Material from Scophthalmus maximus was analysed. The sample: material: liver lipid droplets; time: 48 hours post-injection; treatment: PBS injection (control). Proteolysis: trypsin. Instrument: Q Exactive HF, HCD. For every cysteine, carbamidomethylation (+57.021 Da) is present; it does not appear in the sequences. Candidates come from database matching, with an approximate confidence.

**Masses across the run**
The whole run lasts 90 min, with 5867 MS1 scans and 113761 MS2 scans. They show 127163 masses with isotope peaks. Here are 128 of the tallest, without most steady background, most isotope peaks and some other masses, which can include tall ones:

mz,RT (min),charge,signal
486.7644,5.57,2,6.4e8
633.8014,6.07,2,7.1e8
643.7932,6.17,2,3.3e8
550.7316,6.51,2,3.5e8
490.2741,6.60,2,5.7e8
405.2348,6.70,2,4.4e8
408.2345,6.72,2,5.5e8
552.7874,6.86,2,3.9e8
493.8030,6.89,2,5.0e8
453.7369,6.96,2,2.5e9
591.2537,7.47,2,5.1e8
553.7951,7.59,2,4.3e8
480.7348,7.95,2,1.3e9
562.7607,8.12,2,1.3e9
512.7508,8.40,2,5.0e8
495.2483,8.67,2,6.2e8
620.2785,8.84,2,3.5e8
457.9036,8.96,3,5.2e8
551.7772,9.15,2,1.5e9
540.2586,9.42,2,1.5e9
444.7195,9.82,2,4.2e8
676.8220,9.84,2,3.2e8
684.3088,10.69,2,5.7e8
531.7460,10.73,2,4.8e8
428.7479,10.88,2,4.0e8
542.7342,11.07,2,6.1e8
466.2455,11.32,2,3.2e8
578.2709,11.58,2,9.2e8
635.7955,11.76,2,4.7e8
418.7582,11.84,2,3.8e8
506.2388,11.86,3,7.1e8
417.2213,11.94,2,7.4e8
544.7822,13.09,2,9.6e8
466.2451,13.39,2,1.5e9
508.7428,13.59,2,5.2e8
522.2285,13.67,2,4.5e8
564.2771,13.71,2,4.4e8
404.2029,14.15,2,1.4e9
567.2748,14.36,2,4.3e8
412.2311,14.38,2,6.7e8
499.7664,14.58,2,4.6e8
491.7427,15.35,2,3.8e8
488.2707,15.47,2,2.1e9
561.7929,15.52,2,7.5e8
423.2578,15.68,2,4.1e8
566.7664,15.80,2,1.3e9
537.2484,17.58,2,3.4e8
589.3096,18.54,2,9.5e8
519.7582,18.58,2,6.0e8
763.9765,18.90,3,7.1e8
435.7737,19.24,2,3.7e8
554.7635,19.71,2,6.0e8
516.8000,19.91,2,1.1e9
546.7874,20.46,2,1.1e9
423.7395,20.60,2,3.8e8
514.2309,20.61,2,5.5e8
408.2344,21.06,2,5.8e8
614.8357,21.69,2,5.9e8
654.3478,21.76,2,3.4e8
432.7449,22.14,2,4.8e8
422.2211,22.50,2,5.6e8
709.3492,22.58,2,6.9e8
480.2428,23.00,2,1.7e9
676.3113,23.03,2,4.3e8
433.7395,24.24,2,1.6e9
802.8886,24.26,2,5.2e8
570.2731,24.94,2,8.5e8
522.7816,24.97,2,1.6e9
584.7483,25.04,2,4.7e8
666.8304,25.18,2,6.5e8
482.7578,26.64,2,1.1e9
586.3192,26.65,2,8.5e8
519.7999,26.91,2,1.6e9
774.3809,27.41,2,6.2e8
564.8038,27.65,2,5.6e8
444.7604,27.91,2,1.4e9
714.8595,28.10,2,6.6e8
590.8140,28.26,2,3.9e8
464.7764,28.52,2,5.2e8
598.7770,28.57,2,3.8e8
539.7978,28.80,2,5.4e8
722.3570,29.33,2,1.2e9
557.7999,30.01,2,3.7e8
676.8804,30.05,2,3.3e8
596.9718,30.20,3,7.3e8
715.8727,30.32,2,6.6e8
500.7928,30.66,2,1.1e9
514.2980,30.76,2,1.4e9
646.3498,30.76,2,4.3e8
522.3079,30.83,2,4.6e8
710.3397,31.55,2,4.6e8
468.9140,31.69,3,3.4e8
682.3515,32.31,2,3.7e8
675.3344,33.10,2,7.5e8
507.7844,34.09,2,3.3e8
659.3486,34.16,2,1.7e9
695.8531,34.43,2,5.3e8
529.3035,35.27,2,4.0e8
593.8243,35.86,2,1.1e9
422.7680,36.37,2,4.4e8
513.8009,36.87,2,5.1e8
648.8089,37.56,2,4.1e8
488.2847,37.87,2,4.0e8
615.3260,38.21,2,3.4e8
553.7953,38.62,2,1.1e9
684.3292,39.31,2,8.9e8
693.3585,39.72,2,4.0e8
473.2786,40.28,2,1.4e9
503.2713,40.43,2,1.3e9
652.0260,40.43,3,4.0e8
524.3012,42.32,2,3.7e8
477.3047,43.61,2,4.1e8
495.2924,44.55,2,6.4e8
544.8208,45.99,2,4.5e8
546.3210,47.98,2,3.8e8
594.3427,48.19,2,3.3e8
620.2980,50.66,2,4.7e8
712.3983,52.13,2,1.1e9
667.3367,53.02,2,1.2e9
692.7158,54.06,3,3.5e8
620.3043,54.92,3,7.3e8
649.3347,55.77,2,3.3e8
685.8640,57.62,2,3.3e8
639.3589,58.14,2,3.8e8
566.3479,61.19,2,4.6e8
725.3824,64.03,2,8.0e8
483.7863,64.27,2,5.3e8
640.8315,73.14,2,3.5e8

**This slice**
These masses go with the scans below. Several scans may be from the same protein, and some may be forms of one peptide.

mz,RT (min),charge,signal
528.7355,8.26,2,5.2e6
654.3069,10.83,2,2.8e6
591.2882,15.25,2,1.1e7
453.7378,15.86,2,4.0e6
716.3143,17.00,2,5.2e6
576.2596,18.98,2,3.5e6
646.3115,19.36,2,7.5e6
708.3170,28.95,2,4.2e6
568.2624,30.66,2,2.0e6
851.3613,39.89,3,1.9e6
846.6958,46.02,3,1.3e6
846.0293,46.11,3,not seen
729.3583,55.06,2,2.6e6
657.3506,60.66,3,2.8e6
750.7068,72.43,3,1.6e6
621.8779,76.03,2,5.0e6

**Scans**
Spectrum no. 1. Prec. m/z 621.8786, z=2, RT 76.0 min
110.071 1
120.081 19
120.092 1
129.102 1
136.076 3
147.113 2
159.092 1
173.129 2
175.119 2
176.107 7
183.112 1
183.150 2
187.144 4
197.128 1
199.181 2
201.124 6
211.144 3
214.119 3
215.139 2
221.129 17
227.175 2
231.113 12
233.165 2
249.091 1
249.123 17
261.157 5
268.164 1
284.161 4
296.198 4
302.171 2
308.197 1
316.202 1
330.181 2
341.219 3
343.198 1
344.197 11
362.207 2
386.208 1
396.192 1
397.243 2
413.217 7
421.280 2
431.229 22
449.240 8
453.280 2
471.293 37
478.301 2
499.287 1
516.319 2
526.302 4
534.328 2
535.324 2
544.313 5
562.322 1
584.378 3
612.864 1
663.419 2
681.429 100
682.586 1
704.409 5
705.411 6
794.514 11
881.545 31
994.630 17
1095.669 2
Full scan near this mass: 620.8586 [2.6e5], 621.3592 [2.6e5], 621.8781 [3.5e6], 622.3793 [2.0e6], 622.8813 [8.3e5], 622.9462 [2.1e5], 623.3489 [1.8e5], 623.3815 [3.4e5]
Interpreted peaks: 147.113 is y1 +K, 261.157 is y3 +GG, 471.293 is y5 +PL, 584.378 is y6 +L, 681.429 is y7 +P, 341.219 is y7 2+, 794.514 is y8 +I, 881.545 is y9 +S, 994.630 is y10 +I, 1095.669 is y11 +T, 249.123 is b2 +FT, 362.207 is b3 +I, 449.240 is b4 +S, 562.322 is b5 +I, 129.102 is y1-H2O, 231.113 is b2-H2O, 344.197 is b3-H2O, 431.229 is b4-H2O, 544.313 is b5-H2O, 221.129 is a2, 534.328 is a5, 173.129 is IS-CO internal, 183.112 is IS-H2O internal, 183.150 is IP-CO internal, 187.144 is TI-CO internal, 197.128 is TI-H2O internal, 201.124 is IS internal, 211.144 is IP internal, 215.139 is TI internal, 268.164 is PLG internal, 284.161 is TIS-H2O internal, 302.171 is TIS internal, 308.197 is PLP internal, 421.280 is IPLP internal, 478.301 is PLPLG internal, 535.324 is PLPLGG internal, 120.081 is F immonium
Proposed sequence: FTISIPLPLGGK
Estimated confidence: very strong
Source protein: Apolipoprotein Bb, tandem duplicate 1 (apobb.1, A0A8D3B725)

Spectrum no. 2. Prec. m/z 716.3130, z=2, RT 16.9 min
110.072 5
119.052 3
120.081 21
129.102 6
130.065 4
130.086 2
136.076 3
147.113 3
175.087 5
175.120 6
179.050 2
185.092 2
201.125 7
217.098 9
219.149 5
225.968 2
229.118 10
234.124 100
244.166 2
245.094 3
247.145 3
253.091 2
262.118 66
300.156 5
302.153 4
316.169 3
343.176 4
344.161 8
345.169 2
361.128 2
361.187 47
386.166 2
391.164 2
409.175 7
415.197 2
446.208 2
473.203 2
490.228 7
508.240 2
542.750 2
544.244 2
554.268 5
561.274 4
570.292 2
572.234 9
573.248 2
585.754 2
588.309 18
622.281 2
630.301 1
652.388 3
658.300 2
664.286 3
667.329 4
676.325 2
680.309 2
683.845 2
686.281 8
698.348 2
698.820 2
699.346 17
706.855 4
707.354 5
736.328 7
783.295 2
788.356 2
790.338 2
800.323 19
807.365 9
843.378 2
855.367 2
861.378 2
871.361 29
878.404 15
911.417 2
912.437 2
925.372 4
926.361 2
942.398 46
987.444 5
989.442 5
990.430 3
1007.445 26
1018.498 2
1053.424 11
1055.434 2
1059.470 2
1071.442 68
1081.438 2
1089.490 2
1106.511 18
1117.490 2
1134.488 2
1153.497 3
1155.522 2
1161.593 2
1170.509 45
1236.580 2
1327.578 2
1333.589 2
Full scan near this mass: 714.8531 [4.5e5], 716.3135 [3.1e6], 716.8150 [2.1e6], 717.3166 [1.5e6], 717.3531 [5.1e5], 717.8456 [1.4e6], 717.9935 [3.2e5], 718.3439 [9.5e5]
Interpreted peaks: 147.113 is y1 +K, 409.175 is y3 +M[Oxidation]D, 572.234 is y4 +Y, 686.281 is y5 +N, 800.323 is y6 +N, 871.361 is y7 +A, 942.398 is y8 +A, 1071.442 is y9 +E, 585.754 is y10 2+ +V, 262.118 is b2 +NF, 361.187 is b3 +V, 490.228 is b4 +E, 129.102 is y1-H2O, 130.086 is y1-NH3, 391.164 is y3-H2O, 508.240 is y4-CH4SO, 622.281 is y5-CH4SO, 736.328 is y6-CH4SO, 783.295 is y6-NH3, 807.365 is y7-CH4SO, 878.404 is y8-CH4SO, 925.372 is y8-NH3, 1007.445 is y9-CH4SO, 1053.424 is y9-H2O, 1106.511 is y10-CH4SO, 245.094 is b2-NH3, 343.176 is b3-H2O, 344.161 is b3-NH3, 473.203 is b4-NH3, 544.244 is b5-NH3, 234.124 is a2, 201.125 is VE-CO internal, 219.149 is FV-CO internal, 229.118 is VE internal, 247.145 is FV internal, 300.156 is VEA internal, 386.166 is EAAN internal, 120.081 is F immonium, 136.076 is Y immonium
Proposed sequence: NFVEAANNYM[Oxidation]DK
Estimated confidence: very strong
Source protein: Apolipoprotein Bb, tandem duplicate 1 (apobb.1, A0A8D3B725)

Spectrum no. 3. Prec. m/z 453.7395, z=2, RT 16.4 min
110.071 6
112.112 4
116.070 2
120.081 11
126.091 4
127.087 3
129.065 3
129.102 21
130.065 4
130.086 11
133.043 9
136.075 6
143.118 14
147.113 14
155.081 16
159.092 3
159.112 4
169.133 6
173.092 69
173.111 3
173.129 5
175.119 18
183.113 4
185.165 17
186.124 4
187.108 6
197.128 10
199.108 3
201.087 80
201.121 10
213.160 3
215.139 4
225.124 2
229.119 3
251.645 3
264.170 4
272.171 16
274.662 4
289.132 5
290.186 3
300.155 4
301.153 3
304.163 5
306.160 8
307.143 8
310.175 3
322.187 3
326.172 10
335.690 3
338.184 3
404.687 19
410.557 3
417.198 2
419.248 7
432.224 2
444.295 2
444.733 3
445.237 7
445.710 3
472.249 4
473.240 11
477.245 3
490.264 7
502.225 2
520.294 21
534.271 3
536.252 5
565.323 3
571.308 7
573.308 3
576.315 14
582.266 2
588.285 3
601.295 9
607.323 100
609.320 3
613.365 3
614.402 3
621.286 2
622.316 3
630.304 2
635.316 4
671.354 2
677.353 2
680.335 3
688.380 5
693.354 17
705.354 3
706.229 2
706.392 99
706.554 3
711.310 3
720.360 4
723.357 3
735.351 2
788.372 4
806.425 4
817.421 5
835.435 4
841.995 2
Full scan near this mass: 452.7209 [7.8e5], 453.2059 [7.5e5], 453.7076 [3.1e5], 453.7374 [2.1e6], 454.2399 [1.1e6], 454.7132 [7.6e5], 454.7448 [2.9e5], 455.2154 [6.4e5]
Interpreted peaks: 175.119 is y1 +R, 306.160 is y2 +M, 419.248 is y3 +L, 520.294 is y4 +T, 607.323 is y5 +S, 304.163 is y5 2+, 706.392 is y6 +V, 835.435 is y7 +E, 201.087 is b2 +AE, 300.155 is b3 +V, 289.132 is y2-NH3, 251.645 is y4-H2O 2+, 688.380 is y6-H2O, 817.421 is y7-H2O, 173.092 is a2, 444.733 is parent-H2O 2+, 159.112 is VS-CO internal, 187.108 is VS internal, 197.128 is TL-H2O internal, 201.121 is EV-CO internal, 215.139 is TL internal, 229.119 is EV internal, 417.198 is EVST internal
Proposed sequence: AEVSTLMR
Estimated confidence: very strong
Source protein: Apolipoprotein Bb, tandem duplicate 1 (apobb.1, A0A8D3B725)

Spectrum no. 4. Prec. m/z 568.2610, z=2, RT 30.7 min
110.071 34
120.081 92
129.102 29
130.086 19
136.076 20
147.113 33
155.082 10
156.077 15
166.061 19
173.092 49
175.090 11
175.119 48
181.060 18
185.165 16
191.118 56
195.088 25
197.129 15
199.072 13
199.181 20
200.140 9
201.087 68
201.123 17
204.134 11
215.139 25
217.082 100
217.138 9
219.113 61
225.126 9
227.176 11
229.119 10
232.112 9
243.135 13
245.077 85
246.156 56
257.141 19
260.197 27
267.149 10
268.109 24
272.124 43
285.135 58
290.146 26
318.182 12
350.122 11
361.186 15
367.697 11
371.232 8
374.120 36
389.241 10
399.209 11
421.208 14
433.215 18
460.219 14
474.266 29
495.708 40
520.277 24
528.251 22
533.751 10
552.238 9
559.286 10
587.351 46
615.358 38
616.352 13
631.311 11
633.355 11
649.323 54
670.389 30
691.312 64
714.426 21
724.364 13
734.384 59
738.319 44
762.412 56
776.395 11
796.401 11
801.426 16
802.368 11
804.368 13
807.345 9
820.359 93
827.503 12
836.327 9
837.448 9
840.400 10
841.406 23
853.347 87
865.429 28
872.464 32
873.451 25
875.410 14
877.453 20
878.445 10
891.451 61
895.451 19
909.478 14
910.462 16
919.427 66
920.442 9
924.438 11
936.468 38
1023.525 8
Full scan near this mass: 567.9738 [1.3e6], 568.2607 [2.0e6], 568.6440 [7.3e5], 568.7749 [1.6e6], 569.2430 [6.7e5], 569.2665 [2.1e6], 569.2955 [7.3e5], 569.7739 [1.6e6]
Interpreted peaks: 147.113 is y1 +K, 260.197 is y2 +L, 389.241 is y3 +E, 520.277 is y4 +M, 649.323 is y5 +E, 762.412 is y6 +I, 891.451 is y7 +E, 245.077 is b2 +DE, 374.120 is b3 +E, 129.102 is y1-H2O, 130.086 is y1-NH3, 371.232 is y3-H2O, 631.311 is y5-H2O, 217.082 is a2
Proposed sequence: DEEIEMELK
Estimated confidence: very strong
Source protein: Apolipoprotein Bb, tandem duplicate 1 (apobb.1, A0A8D3B725)

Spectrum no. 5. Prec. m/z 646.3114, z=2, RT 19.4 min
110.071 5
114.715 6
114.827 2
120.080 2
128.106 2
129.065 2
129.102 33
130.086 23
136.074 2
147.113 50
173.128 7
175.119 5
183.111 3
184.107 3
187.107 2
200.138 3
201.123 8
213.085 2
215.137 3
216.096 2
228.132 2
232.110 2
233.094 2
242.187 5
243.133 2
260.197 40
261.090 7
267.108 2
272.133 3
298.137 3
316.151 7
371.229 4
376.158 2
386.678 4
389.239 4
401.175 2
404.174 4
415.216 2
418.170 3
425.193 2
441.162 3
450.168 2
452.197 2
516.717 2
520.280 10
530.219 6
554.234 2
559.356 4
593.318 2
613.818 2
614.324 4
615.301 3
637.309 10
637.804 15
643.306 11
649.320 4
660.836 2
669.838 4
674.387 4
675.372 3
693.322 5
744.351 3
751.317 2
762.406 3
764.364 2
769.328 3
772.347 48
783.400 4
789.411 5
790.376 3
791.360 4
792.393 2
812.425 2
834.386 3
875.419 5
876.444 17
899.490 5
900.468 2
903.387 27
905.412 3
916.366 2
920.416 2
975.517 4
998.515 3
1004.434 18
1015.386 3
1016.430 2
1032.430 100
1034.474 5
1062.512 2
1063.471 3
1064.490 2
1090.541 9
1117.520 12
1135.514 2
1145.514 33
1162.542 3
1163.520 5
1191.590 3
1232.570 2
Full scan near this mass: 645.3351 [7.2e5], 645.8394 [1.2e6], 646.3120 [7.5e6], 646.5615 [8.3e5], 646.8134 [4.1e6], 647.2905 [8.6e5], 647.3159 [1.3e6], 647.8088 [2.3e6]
Relative to scan 4, the neutral mass is about 156.10 Da heavier. Shared peaks include that scan's y1, y2, y3, y4, y5 and y6. Shifted by that mass: that scan's b2 to 401.175 (b3 here), b3 to 530.219 (b4 here).
Interpreted peaks: 147.113 is y1 +K, 260.197 is y2 +L, 389.239 is y3 +E, 520.280 is y4 +M, 649.320 is y5 +E, 762.406 is y6 +I, 1135.514 is y9 +DEE, 272.133 is b2 +RD, 401.175 is b3 +E, 530.219 is b4 +E, 643.306 is b5 +I, 772.347 is b6 +E, 386.678 is b6 2+, 903.387 is b7 +M, 452.197 is b7 2+, 1032.430 is b8 +E, 516.717 is b8 2+, 1145.514 is b9 +L, 129.102 is y1-H2O, 130.086 is y1-NH3, 242.187 is y2-H2O, 371.229 is y3-H2O, 744.351 is a6, 1004.434 is a8, 1117.520 is a9, 637.309 is parent-H2O 2+, 637.804 is parent-NH3 2+, 215.137 is EI-CO internal, 233.094 is EM-CO internal, 243.133 is EI internal, 261.090 is EM internal
Proposed sequence: RDEEIEMELK
Estimated confidence: very strong
Source protein: Apolipoprotein Bb, tandem duplicate 1 (apobb.1, A0A8D3B725)

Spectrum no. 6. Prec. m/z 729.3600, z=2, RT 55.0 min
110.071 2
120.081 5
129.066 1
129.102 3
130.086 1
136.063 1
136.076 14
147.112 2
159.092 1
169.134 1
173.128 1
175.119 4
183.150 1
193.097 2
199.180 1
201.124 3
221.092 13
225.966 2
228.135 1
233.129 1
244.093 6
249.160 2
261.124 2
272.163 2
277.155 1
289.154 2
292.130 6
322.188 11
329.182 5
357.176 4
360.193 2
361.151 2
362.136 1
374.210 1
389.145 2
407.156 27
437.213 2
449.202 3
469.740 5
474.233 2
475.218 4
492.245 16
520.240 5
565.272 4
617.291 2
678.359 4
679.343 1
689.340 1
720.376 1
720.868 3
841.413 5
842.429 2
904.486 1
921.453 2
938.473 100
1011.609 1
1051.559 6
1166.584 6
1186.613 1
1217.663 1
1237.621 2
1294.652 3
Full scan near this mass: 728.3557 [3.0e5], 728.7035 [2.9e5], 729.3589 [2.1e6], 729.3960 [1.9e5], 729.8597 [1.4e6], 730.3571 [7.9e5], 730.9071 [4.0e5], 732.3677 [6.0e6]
Interpreted peaks: 175.119 is y1 +R, 322.188 is y2 +F, 437.213 is y3 +D, 565.272 is y4 +Q, 678.359 is y5 +I, 841.413 is y6 +Y, 938.473 is y7 +P, 469.740 is y7 2+, 1051.559 is y8 +I, 1166.584 is y9 +D, 1237.621 is y10 +A, 1294.652 is y11 +G, 221.092 is b2 +YG, 292.130 is b3 +A, 407.156 is b4 +D, 520.240 is b5 +I, 617.291 is b6 +P, 921.453 is y7-NH3, 389.145 is b4-H2O, 193.097 is a2, 492.245 is a5, 129.066 is GA internal, 233.129 is PY-CO internal, 244.093 is QD internal, 249.160 is YI-CO internal, 261.124 is PY internal, 277.155 is YI internal, 357.176 is IQD internal, 374.210 is IPY internal, 120.081 is F immonium, 136.076 is Y immonium
Proposed sequence: YGADIPYIQDFR
Estimated confidence: very strong
Source protein: Apolipoprotein Bb, tandem duplicate 1 (apobb.1, A0A8D3B725)

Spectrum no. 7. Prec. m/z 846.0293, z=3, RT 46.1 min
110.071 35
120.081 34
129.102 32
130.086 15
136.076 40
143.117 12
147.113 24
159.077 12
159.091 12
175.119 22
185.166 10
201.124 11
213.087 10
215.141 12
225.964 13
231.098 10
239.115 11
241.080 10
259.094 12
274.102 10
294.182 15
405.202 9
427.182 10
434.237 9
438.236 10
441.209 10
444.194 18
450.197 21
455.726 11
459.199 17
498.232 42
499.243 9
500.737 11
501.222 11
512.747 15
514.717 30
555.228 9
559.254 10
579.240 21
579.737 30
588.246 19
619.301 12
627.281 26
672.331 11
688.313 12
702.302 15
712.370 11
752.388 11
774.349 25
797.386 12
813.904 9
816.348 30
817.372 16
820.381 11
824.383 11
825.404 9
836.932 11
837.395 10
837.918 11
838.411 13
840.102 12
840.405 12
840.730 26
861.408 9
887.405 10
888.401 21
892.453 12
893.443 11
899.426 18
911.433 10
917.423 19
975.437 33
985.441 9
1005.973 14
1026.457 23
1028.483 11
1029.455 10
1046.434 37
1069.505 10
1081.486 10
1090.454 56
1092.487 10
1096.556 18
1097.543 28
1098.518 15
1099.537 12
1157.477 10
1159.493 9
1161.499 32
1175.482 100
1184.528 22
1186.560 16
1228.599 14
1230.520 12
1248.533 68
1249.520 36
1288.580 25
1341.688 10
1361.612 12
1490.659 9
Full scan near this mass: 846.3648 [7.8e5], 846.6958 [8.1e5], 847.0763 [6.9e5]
Interpreted peaks: 147.113 is y1 +K, 294.182 is y2 +F, 441.209 is y3 +M[Oxidation], 498.232 is y4 +G, 627.281 is y5 +E, 774.349 is y6 +F, 888.401 is y7 +N, 975.437 is y8 +S, 1090.454 is y9 +D, 1161.499 is y10 +A, 1248.533 is y11 +S, 1361.612 is y12 +I, 1490.659 is y13 +E, 239.115 is b2 +HT, 427.182 is b4 +GM, 555.228 is b6 +AG, 702.302 is b7 +F, 816.348 is b8 +N, 459.199 is b9 2+ +T, 1046.434 is b10 +E, 1175.482 is b11 +E, 588.246 is b11 2+, 1288.580 is b12 +I, 688.313 is b13 2+ +S, 129.102 is y1-H2O, 130.086 is y1-NH3, 911.433 is y8-CH4SO, 1026.457 is y9-CH4SO, 1184.528 is y11-CH4SO, 1230.520 is y11-H2O, 450.197 is b9-H2O 2+, 514.717 is b10-H2O 2+, 1157.477 is b11-H2O, 579.240 is b11-H2O 2+, 579.737 is b11-NH3 2+, 159.077 is TG internal, 201.124 is IS internal, 213.087 is TE-H2O internal, 231.098 is TE internal, 259.094 is EE internal, 274.102 is SAD internal, 110.071 is H immonium, 120.081 is F immonium
Proposed sequence: HTGMAGFNTEEISADSNFEGM[Oxidation]FK
Estimated confidence: very strong
Source protein: Apolipoprotein Bb, tandem duplicate 1 (apobb.1, A0A8D3B725)

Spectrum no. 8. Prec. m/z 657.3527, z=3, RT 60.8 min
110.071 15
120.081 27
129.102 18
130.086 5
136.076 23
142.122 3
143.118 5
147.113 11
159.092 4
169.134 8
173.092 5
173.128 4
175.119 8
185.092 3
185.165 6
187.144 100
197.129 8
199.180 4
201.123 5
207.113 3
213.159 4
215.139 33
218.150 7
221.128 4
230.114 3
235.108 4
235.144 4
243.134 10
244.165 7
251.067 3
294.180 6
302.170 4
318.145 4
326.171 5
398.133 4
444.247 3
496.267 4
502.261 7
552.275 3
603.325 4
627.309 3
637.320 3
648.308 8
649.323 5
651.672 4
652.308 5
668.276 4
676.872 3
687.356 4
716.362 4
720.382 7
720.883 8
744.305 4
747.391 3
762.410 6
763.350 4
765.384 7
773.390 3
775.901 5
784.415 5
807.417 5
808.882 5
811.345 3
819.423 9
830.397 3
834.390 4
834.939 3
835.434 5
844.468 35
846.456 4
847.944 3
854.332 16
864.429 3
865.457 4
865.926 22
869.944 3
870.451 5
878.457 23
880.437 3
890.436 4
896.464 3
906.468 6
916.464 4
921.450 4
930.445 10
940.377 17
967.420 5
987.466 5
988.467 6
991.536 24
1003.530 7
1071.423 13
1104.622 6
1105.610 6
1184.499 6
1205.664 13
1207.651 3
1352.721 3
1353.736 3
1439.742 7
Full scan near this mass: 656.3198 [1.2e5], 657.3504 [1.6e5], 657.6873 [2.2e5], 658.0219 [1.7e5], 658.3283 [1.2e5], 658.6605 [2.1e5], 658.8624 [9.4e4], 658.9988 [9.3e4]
Interpreted peaks: 147.113 is y1 +K, 218.150 is y2 +A, 444.247 is y4 +PE, 844.468 is y7 +PFR, 991.536 is y8 +F, 496.267 is y8 2+, 1104.622 is y9 +I, 1205.664 is y10 +T, 1352.721 is y11 +F, 676.872 is y11 2+, 720.382 is y12 2+ +S, 784.415 is y13 2+ +Q, 834.939 is y14 2+ +T, 878.457 is y15 2+ +S, 215.139 is b2 +TI, 302.170 is b3 +S, 765.384 is b7, 129.102 is y1-H2O, 130.086 is y1-NH3, 201.123 is y2-NH3, 775.901 is y13-NH3 2+, 869.944 is y15-NH3 2+, 197.129 is b2-H2O, 187.144 is a2, 651.672 is parent-NH3 3+, 207.113 is SF-CO internal, 230.114 is TQ internal, 235.108 is SF internal, 120.081 is F immonium, 720.883 is y12 2+ M+1, 835.434 is y14 2+ M+1, 870.451 is y15-NH3 2+ M+1
Proposed sequence: TISTQSFTIFPFRPEAK
Estimated confidence: very strong
Source protein: Apolipoprotein Bb, tandem duplicate 1 (apobb.1, A0A8D3B725)

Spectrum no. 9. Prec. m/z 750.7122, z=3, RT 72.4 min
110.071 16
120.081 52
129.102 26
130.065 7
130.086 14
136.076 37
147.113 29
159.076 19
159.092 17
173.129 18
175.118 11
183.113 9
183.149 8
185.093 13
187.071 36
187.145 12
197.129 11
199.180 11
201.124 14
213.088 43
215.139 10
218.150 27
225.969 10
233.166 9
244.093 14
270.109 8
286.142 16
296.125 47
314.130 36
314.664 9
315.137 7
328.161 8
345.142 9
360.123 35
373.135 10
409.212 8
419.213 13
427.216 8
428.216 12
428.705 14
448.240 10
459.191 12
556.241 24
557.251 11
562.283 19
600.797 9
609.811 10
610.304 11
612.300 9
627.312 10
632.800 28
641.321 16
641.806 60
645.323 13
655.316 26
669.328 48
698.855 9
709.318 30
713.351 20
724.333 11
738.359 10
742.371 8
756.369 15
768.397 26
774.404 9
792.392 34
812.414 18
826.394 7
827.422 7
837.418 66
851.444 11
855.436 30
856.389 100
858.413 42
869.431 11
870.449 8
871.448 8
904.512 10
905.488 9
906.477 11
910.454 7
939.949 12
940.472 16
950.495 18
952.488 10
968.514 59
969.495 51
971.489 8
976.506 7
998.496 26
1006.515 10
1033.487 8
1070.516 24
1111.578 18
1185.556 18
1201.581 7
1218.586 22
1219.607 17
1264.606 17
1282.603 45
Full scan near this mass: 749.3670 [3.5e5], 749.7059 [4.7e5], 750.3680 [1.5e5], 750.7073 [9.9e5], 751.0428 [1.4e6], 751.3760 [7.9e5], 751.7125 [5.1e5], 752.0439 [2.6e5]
Interpreted peaks: 147.113 is y1 +K, 218.150 is y2 +A, 448.240 is y4 +TE, 562.283 is y5 +N, 709.318 is y6 +M[Oxidation], 856.389 is y7 +F, 1070.516 is y9 +TL, 1185.556 is y10 +D, 1282.603 is y11 +P, 641.806 is y11 2+, 197.129 is b2 +VP, 459.191 is b4 +DM[Oxidation], 556.241 is b5 +P, 655.316 is b6 +V, 768.397 is b7 +I, 855.436 is b8 +S, 968.514 is b9 +L, 129.102 is y1-H2O, 130.086 is y1-NH3, 201.124 is y2-NH3, 645.323 is y6-CH4SO, 792.392 is y7-CH4SO, 1006.515 is y9-CH4SO, 1264.606 is y11-H2O, 632.800 is y11-H2O 2+, 837.418 is b8-H2O, 904.512 is b9-CH4SO, 950.495 is b9-H2O, 345.142 is NTE internal, 360.123 is PDM[Oxidation] internal, 669.328 is PDM[Oxidation]PVI internal, 120.081 is F immonium
Proposed sequence: VPDM[Oxidation]PVISLPDTLFM[Oxidation]NTEAK
Estimated confidence: strong
Source protein: Apolipoprotein Bb, tandem duplicate 1 (apobb.1, A0A8D3B725)

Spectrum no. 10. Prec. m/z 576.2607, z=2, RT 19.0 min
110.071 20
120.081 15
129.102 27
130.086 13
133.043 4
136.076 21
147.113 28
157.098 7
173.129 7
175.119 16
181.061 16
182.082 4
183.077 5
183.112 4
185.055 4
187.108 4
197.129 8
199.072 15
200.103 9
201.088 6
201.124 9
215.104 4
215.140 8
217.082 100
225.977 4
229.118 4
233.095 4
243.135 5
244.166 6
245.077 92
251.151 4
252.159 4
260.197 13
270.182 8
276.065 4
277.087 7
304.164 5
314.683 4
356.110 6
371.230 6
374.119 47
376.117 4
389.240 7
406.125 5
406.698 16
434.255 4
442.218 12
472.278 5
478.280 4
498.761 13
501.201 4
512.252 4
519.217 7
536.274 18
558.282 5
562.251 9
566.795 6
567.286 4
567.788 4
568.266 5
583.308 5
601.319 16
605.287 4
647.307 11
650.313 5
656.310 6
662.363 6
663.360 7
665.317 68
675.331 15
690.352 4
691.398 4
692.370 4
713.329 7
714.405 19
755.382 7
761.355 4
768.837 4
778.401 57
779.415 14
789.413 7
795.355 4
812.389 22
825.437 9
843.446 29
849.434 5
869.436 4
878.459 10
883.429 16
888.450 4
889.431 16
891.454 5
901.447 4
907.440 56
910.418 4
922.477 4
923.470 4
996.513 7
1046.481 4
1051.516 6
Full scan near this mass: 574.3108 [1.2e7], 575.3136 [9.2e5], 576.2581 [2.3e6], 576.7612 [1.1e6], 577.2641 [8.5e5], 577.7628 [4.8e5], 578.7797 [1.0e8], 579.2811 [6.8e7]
Compared with scan 4, this peptide measures about 16.00 Da heavier. Recurring here: scan 4's b2, b3, y1, y2 and y3. Moved by the same mass: that scan's y4 to 536.274, y5 to 665.317, y6 to 778.401, y7 to 907.440.
Interpreted peaks: 147.113 is y1 +K, 260.197 is y2 +L, 389.240 is y3 +E, 536.274 is y4 +M[Oxidation], 665.317 is y5 +E, 778.401 is y6 +I, 907.440 is y7 +E, 245.077 is b2 +DE, 374.119 is b3 +E, 129.102 is y1-H2O, 130.086 is y1-NH3, 371.230 is y3-H2O, 472.278 is y4-CH4SO, 601.319 is y5-CH4SO, 647.307 is y5-H2O, 714.405 is y6-CH4SO, 843.446 is y7-CH4SO, 889.431 is y7-H2O, 356.110 is b3-H2O, 217.082 is a2, 215.140 is EI-CO internal, 243.135 is EI internal, 277.087 is EM[Oxidation] internal, 406.125 is EM[Oxidation]E internal
Proposed sequence: DEEIEM[Oxidation]ELK
Estimated confidence: very strong
Source protein: Apolipoprotein Bb, tandem duplicate 1 (apobb.1, A0A8D3B725)

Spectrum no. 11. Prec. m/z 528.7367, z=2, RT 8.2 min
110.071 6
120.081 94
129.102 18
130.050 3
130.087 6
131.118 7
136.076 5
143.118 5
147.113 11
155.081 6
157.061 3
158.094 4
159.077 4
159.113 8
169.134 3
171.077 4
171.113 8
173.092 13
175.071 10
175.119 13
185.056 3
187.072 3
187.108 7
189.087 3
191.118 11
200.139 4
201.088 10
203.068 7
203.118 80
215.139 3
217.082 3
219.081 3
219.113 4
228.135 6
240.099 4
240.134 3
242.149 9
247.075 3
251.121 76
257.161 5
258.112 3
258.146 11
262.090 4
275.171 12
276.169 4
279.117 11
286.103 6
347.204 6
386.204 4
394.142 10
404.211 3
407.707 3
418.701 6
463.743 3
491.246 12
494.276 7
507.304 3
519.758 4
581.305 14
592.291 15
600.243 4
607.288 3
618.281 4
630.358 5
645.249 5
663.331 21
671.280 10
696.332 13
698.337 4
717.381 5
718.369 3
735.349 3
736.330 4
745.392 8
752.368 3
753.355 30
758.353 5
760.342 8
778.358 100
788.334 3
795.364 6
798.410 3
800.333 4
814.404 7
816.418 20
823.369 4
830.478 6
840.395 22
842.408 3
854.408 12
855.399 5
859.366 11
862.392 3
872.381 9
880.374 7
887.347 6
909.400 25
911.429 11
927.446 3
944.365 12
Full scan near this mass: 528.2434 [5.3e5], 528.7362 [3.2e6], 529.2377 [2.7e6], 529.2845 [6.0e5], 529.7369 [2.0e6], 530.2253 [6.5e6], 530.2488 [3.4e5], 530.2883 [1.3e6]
Interpreted peaks: 147.113 is y1 +K, 275.171 is y2 +Q, 404.211 is y3 +E, 491.246 is y4 +S, 592.291 is y5 +T, 663.331 is y6 +A, 778.358 is y7 +D, 909.400 is y8 +M, 279.117 is b2 +FM, 394.142 is b3 +D, 129.102 is y1-H2O, 130.087 is y1-NH3, 257.161 is y2-H2O, 258.146 is y2-NH3, 386.204 is y3-H2O, 760.342 is y7-H2O, 251.121 is a2, 155.081 is AT-H2O internal, 159.077 is DA-CO internal, 171.077 is TS-H2O internal, 173.092 is AT internal, 187.072 is DA internal, 189.087 is TS internal, 217.082 is SE internal, 219.081 is MD-CO internal, 247.075 is MD internal, 120.081 is F immonium
Proposed sequence: FMDATSEQK
Estimated confidence: very strong
Source protein: Apolipoprotein Bb, tandem duplicate 1 (apobb.1, A0A8D3B725)
Looks chimeric with: DSTGNSFATR, charge 2, m/z 528.24; its peaks: 175.119 is y1, 203.068 is b2, 276.169 is y2, 347.204 is y3, 494.276 is y4, 581.305 is y5, 752.368 is y7

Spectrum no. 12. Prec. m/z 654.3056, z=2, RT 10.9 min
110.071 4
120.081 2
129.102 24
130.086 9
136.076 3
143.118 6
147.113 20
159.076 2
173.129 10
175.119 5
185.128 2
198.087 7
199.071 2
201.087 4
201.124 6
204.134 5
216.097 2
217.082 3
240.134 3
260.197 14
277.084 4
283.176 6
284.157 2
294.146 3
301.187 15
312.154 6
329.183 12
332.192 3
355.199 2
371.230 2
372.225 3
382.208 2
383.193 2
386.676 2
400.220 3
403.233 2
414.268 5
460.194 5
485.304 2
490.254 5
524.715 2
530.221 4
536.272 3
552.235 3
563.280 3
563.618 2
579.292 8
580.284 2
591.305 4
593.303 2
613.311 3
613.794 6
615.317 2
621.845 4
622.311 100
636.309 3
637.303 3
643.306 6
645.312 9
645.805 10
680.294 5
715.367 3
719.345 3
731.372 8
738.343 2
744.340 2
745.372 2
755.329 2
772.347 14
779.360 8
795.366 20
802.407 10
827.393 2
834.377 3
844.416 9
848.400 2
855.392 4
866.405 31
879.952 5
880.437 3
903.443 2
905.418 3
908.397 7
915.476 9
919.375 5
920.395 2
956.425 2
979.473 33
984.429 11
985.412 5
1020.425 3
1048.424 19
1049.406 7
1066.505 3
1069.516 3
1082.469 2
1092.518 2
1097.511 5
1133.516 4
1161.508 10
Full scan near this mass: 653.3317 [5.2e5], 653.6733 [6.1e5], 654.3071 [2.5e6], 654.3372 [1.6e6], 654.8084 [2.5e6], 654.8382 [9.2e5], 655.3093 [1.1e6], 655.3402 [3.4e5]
Relative to scan 5, the neutral mass is about 15.99 Da heavier. The peaks in common include scan 5's b4, b5, b6, b6 2+, y1 and y2. Shifted by that mass, divided by the ion's charge: scan 5's b7 to 919.375, b7 2+ to 460.194, b8 to 1048.424, b8 2+ to 524.715, b9 to 1161.508.
Interpreted peaks: 147.113 is y1 +K, 260.197 is y2 +L, 536.272 is y4 +M[Oxidation]E, 530.221 is b4, 643.306 is b5 +I, 772.347 is b6 +E, 386.676 is b6 2+, 919.375 is b7 +M[Oxidation], 460.194 is b7 2+, 1048.424 is b8 +E, 524.715 is b8 2+, 1161.508 is b9 +L, 129.102 is y1-H2O, 130.086 is y1-NH3, 371.230 is y3-H2O, 984.429 is b8-CH4SO, 1097.511 is b9-CH4SO, 1020.425 is a8, 1133.516 is a9, 622.311 is parent-CH4SO 2+, 645.312 is parent-H2O 2+
Proposed sequence: RDEEIEM[Oxidation]ELK
Estimated confidence: strong
Source protein: Apolipoprotein Bb, tandem duplicate 1 (apobb.1, A0A8D3B725)
Looks chimeric with: GTGIIAGM[Oxidation]TSAQGK, charge 2, m/z 654.34; its peaks: 159.076 is b2, 204.134 is y2, 216.097 is b3, 329.183 is b4, 332.192 is y3, 591.305 is y6, 738.343 is y7, 795.366 is y8, 866.405 is y9

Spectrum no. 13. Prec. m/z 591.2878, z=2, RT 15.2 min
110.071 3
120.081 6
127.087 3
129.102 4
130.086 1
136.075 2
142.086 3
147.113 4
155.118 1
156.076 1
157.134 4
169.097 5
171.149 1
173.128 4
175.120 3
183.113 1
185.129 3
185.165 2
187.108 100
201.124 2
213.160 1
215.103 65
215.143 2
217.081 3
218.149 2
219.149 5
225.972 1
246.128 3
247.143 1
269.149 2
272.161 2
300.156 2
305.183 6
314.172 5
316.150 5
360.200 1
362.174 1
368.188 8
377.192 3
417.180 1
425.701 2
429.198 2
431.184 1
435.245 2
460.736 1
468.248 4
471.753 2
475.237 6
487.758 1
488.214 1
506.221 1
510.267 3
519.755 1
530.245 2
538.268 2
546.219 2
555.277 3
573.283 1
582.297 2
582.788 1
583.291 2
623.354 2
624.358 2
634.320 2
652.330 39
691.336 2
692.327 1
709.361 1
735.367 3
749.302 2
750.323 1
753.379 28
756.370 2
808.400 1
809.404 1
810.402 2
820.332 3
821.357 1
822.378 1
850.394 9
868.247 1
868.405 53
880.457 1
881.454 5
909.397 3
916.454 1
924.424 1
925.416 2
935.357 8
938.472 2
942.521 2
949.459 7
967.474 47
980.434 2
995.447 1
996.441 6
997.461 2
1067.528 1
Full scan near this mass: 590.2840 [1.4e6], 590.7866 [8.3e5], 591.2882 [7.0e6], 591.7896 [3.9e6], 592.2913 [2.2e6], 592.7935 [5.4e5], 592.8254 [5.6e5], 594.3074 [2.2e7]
Interpreted peaks: 147.113 is y1 +K, 218.149 is y2 +A, 305.183 is y3 +S, 468.248 is y4 +Y, 555.277 is y5 +S, 652.330 is y6 +P, 753.379 is y7 +T, 377.192 is y7 2+, 868.405 is y8 +D, 967.474 is y9 +V, 215.103 is b2 +DV, 314.172 is b3 +V, 429.198 is b4 +D, 530.245 is b5 +T, 129.102 is y1-H2O, 130.086 is y1-NH3, 201.124 is y2-NH3, 634.320 is y6-H2O, 735.367 is y7-H2O, 368.188 is y7-H2O 2+, 850.394 is y8-H2O, 425.701 is y8-H2O 2+, 949.459 is y9-H2O, 475.237 is y9-H2O 2+, 187.108 is a2, 217.081 is DT internal, 316.150 is VDT internal, 136.075 is Y immonium
Proposed sequence: DVVDTPSYSAK
Estimated confidence: very strong
Source protein: Apolipoprotein Bb, tandem duplicate 1 (apobb.1, A0A8D3B725)

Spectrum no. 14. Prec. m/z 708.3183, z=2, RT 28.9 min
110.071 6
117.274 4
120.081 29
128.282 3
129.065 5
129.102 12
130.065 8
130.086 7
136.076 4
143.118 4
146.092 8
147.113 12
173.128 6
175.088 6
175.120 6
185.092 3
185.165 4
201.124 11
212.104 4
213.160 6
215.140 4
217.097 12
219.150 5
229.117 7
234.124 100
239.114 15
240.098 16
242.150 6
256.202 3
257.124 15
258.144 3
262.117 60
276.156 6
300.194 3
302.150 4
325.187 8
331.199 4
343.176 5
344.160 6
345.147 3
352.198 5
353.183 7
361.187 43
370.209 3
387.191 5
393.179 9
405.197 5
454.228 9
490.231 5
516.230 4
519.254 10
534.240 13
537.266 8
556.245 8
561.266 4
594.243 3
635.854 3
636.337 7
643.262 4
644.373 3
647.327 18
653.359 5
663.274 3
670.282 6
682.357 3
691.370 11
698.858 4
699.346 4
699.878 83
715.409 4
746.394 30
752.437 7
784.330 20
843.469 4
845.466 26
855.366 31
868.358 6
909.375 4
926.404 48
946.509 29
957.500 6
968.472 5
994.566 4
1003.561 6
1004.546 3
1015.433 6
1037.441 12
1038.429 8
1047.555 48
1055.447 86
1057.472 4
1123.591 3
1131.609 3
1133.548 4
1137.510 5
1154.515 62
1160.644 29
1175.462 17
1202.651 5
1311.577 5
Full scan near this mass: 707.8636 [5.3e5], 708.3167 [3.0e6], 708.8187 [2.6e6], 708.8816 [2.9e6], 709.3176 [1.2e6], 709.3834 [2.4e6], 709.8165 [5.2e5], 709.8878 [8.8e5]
Relative to scan 2, this peptide measures about 15.99 Da lighter. Shared peaks include that scan's b2, b3, b4 and y1. Moved by the same mass: that scan's y3 to 393.179, y4 to 556.245, y5 to 670.282, y6 to 784.330, y7 to 855.366.
Interpreted peaks: 147.113 is y1 +K, 393.179 is y3 +MD, 556.245 is y4 +Y, 670.282 is y5 +N, 784.330 is y6 +N, 855.366 is y7 +A, 926.404 is y8 +A, 1055.447 is y9 +E, 262.117 is b2 +NF, 361.187 is b3 +V, 490.231 is b4 +E, 561.266 is b5 +A, 129.102 is y1-H2O, 130.086 is y1-NH3, 909.375 is y8-NH3, 1037.441 is y9-H2O, 1038.429 is y9-NH3, 343.176 is b3-H2O, 344.160 is b3-NH3, 234.124 is a2, 201.124 is VE-CO internal, 229.117 is VE internal, 257.124 is AAN internal, 120.081 is F immonium, 136.076 is Y immonium
Proposed sequence: NFVEAANNYMDK
Estimated confidence: very strong
Source protein: Apolipoprotein Bb, tandem duplicate 1 (apobb.1, A0A8D3B725)

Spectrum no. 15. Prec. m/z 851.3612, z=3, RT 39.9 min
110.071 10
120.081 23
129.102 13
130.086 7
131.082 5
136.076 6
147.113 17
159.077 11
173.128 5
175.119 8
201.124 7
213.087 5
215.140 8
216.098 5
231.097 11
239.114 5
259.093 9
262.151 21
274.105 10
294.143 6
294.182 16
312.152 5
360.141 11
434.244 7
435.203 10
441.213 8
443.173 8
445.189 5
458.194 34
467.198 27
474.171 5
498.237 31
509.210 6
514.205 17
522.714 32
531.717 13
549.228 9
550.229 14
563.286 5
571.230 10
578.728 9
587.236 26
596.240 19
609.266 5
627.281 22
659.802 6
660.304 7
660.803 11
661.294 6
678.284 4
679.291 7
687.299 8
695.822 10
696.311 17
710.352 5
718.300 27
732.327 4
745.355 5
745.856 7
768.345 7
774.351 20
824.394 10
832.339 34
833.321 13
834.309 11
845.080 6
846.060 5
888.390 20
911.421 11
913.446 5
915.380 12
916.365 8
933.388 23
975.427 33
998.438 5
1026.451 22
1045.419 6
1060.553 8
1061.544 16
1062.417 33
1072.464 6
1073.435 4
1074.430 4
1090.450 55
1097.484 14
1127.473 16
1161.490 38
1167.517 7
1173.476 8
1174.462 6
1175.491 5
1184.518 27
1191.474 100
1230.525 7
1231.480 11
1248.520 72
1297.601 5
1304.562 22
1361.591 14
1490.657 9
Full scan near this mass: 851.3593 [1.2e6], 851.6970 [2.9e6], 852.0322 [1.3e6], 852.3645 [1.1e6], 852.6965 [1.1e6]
Compared with scan 7, this peptide measures about 16.00 Da heavier. Shared peaks include that scan's y6, y7, y8, y9, y10, y11, y12 and y13. Shifted by that mass, divided by the ion's charge: scan 7's b4 to 443.173, b6 to 571.230, b7 to 718.300, b8 to 832.339, b9 2+ to 467.198.
Interpreted peaks: 147.113 is y1 +K, 294.182 is y2 +F, 441.213 is y3 +M[Oxidation], 498.237 is y4 +G, 627.281 is y5 +E, 774.351 is y6 +F, 888.390 is y7 +N, 975.427 is y8 +S, 1090.450 is y9 +D, 1161.490 is y10 +A, 1248.520 is y11 +S, 1361.591 is y12 +I, 1490.657 is y13 +E, 239.114 is b2 +HT, 443.173 is b4 +GM[Oxidation], 514.205 is b5 +A, 571.230 is b6 +G, 718.300 is b7 +F, 832.339 is b8 +N, 933.388 is b9 +T, 467.198 is b9 2+, 1062.417 is b10 +E, 531.717 is b10 2+, 1191.474 is b11 +E, 596.240 is b11 2+, 1304.562 is b12 +I, 129.102 is y1-H2O, 130.086 is y1-NH3, 563.286 is y5-CH4SO, 609.266 is y5-H2O, 710.352 is y6-CH4SO, 824.394 is y7-CH4SO, 911.421 is y8-CH4SO, 1026.451 is y9-CH4SO, 1073.435 is y9-NH3, 1097.484 is y10-CH4SO, 1184.518 is y11-CH4SO, 1230.525 is y11-H2O, 1231.480 is y11-NH3, 1297.601 is y12-CH4SO, 213.087 is b4-H2O 2+, 768.345 is b8-CH4SO, 915.380 is b9-H2O, 916.365 is b9-NH3, 458.194 is b9-H2O 2+, 998.438 is b10-CH4SO, 1045.419 is b10-NH3, 522.714 is b10-H2O 2+, 1127.473 is b11-CH4SO, 1173.476 is b11-H2O, 1174.462 is b11-NH3, 587.236 is b11-H2O 2+, 687.299 is b13-H2O 2+, 131.082 is TG-CO internal, 159.077 is TG internal, 173.128 is IS-CO internal, 201.124 is IS internal, 216.098 is NT internal, 231.097 is TE internal, 259.093 is EE internal, 274.105 is SAD internal, 360.141 is TEE internal, 110.071 is H immonium, 120.081 is F immonium, 1074.430 is y9-NH3 M+1
Proposed sequence: HTGM[Oxidation]AGFNTEEISADSNFEGM[Oxidation]FK
Estimated confidence: very strong
Source protein: Apolipoprotein Bb, tandem duplicate 1 (apobb.1, A0A8D3B725)

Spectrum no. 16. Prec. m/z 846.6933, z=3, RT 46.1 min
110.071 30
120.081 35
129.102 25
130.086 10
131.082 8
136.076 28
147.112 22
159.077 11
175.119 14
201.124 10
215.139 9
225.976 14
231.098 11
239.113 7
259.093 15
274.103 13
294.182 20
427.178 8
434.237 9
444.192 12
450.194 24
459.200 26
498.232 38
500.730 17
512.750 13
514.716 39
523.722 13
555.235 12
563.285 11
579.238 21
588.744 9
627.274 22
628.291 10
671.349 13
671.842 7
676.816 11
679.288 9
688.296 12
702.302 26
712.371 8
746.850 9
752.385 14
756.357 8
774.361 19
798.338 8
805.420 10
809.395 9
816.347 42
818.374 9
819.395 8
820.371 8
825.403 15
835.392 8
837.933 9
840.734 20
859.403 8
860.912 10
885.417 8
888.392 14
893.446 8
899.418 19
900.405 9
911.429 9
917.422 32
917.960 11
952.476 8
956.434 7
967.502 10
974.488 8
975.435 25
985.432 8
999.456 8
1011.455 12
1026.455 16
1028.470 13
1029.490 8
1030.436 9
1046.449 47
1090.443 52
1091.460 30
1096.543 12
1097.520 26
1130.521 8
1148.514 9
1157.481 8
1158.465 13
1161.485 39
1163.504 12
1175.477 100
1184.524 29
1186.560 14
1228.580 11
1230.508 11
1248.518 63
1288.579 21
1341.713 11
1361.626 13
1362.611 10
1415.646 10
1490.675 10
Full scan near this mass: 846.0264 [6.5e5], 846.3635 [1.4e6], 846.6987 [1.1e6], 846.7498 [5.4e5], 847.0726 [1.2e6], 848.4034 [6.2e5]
Interpreted peaks: 147.112 is y1 +K, 294.182 is y2 +F, 498.232 is y4 +GM[Oxidation], 627.274 is y5 +E, 774.361 is y6 +F, 888.392 is y7 +N, 975.435 is y8 +S, 1090.443 is y9 +D, 1161.485 is y10 +A, 1248.518 is y11 +S, 1361.626 is y12 +I, 1490.675 is y13 +E, 239.113 is b2 +HT, 427.178 is b4 +GM, 555.235 is b6 +AG, 702.302 is b7 +F, 816.347 is b8 +N, 459.200 is b9 2+ +T, 1046.449 is b10 +E, 523.722 is b10 2+, 1175.477 is b11 +E, 1288.579 is b12 +I, 688.296 is b13 2+ +S, 129.102 is y1-H2O, 130.086 is y1-NH3, 434.237 is y4-CH4SO, 563.285 is y5-CH4SO, 911.429 is y8-CH4SO, 1026.455 is y9-CH4SO, 1184.524 is y11-CH4SO, 1230.508 is y11-H2O, 798.338 is b8-H2O, 450.194 is b9-H2O 2+, 514.716 is b10-H2O 2+, 1157.481 is b11-H2O, 1158.465 is b11-NH3, 579.238 is b11-H2O 2+, 679.288 is b13-H2O 2+, 131.082 is TG-CO internal, 159.077 is TG internal, 201.124 is IS internal, 231.098 is TE internal, 259.093 is EE internal, 274.103 is SAD internal, 110.071 is H immonium, 120.081 is F immonium
Proposed sequence: HTGMAGFNTEEISADSNFEGM[Oxidation]FK isolated at M+2
Estimated confidence: strong
Source protein: Apolipoprotein Bb, tandem duplicate 1 (apobb.1, A0A8D3B725)

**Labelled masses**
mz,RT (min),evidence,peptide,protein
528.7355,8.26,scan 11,FMDATSEQK,apobb.1
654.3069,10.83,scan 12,RDEEIEM[Oxidation]ELK,apobb.1
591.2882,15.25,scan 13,DVVDTPSYSAK,apobb.1
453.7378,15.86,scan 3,AEVSTLMR,apobb.1
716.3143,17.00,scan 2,NFVEAANNYM[Oxidation]DK,apobb.1
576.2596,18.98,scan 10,DEEIEM[Oxidation]ELK,apobb.1
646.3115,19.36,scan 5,RDEEIEMELK,apobb.1
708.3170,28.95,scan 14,NFVEAANNYMDK,apobb.1
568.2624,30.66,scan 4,DEEIEMELK,apobb.1
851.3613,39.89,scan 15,HTGM[Oxidation]AGFNTEEISADSNFEGM[Oxidation]FK,apobb.1
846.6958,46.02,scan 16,HTGMAGFNTEEISADSNFEGM[Oxidation]FK isolated at M+2,apobb.1
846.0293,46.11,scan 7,HTGMAGFNTEEISADSNFEGM[Oxidation]FK,apobb.1
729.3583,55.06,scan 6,YGADIPYIQDFR,apobb.1
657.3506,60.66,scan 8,TISTQSFTIFPFRPEAK,apobb.1
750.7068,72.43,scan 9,VPDM[Oxidation]PVISLPDTLFM[Oxidation]NTEAK,apobb.1
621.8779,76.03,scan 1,FTISIPLPLGGK,apobb.1

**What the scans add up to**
- Scans 1, 2, 3, 4, 5, 6, 7, 8, 9, 10, 11, 12, 13, 14, 15 and 16: 11 peptides of Apolipoprotein Bb, tandem duplicate 1 (apobb.1, A0A8D3B725). These scans cover residues 1116-1125, 1130-1138, 1194-1237, 1247-1258, 1309-1316, 1331-1341, 1420-1442 and 1450-1466 of its 3807 residues.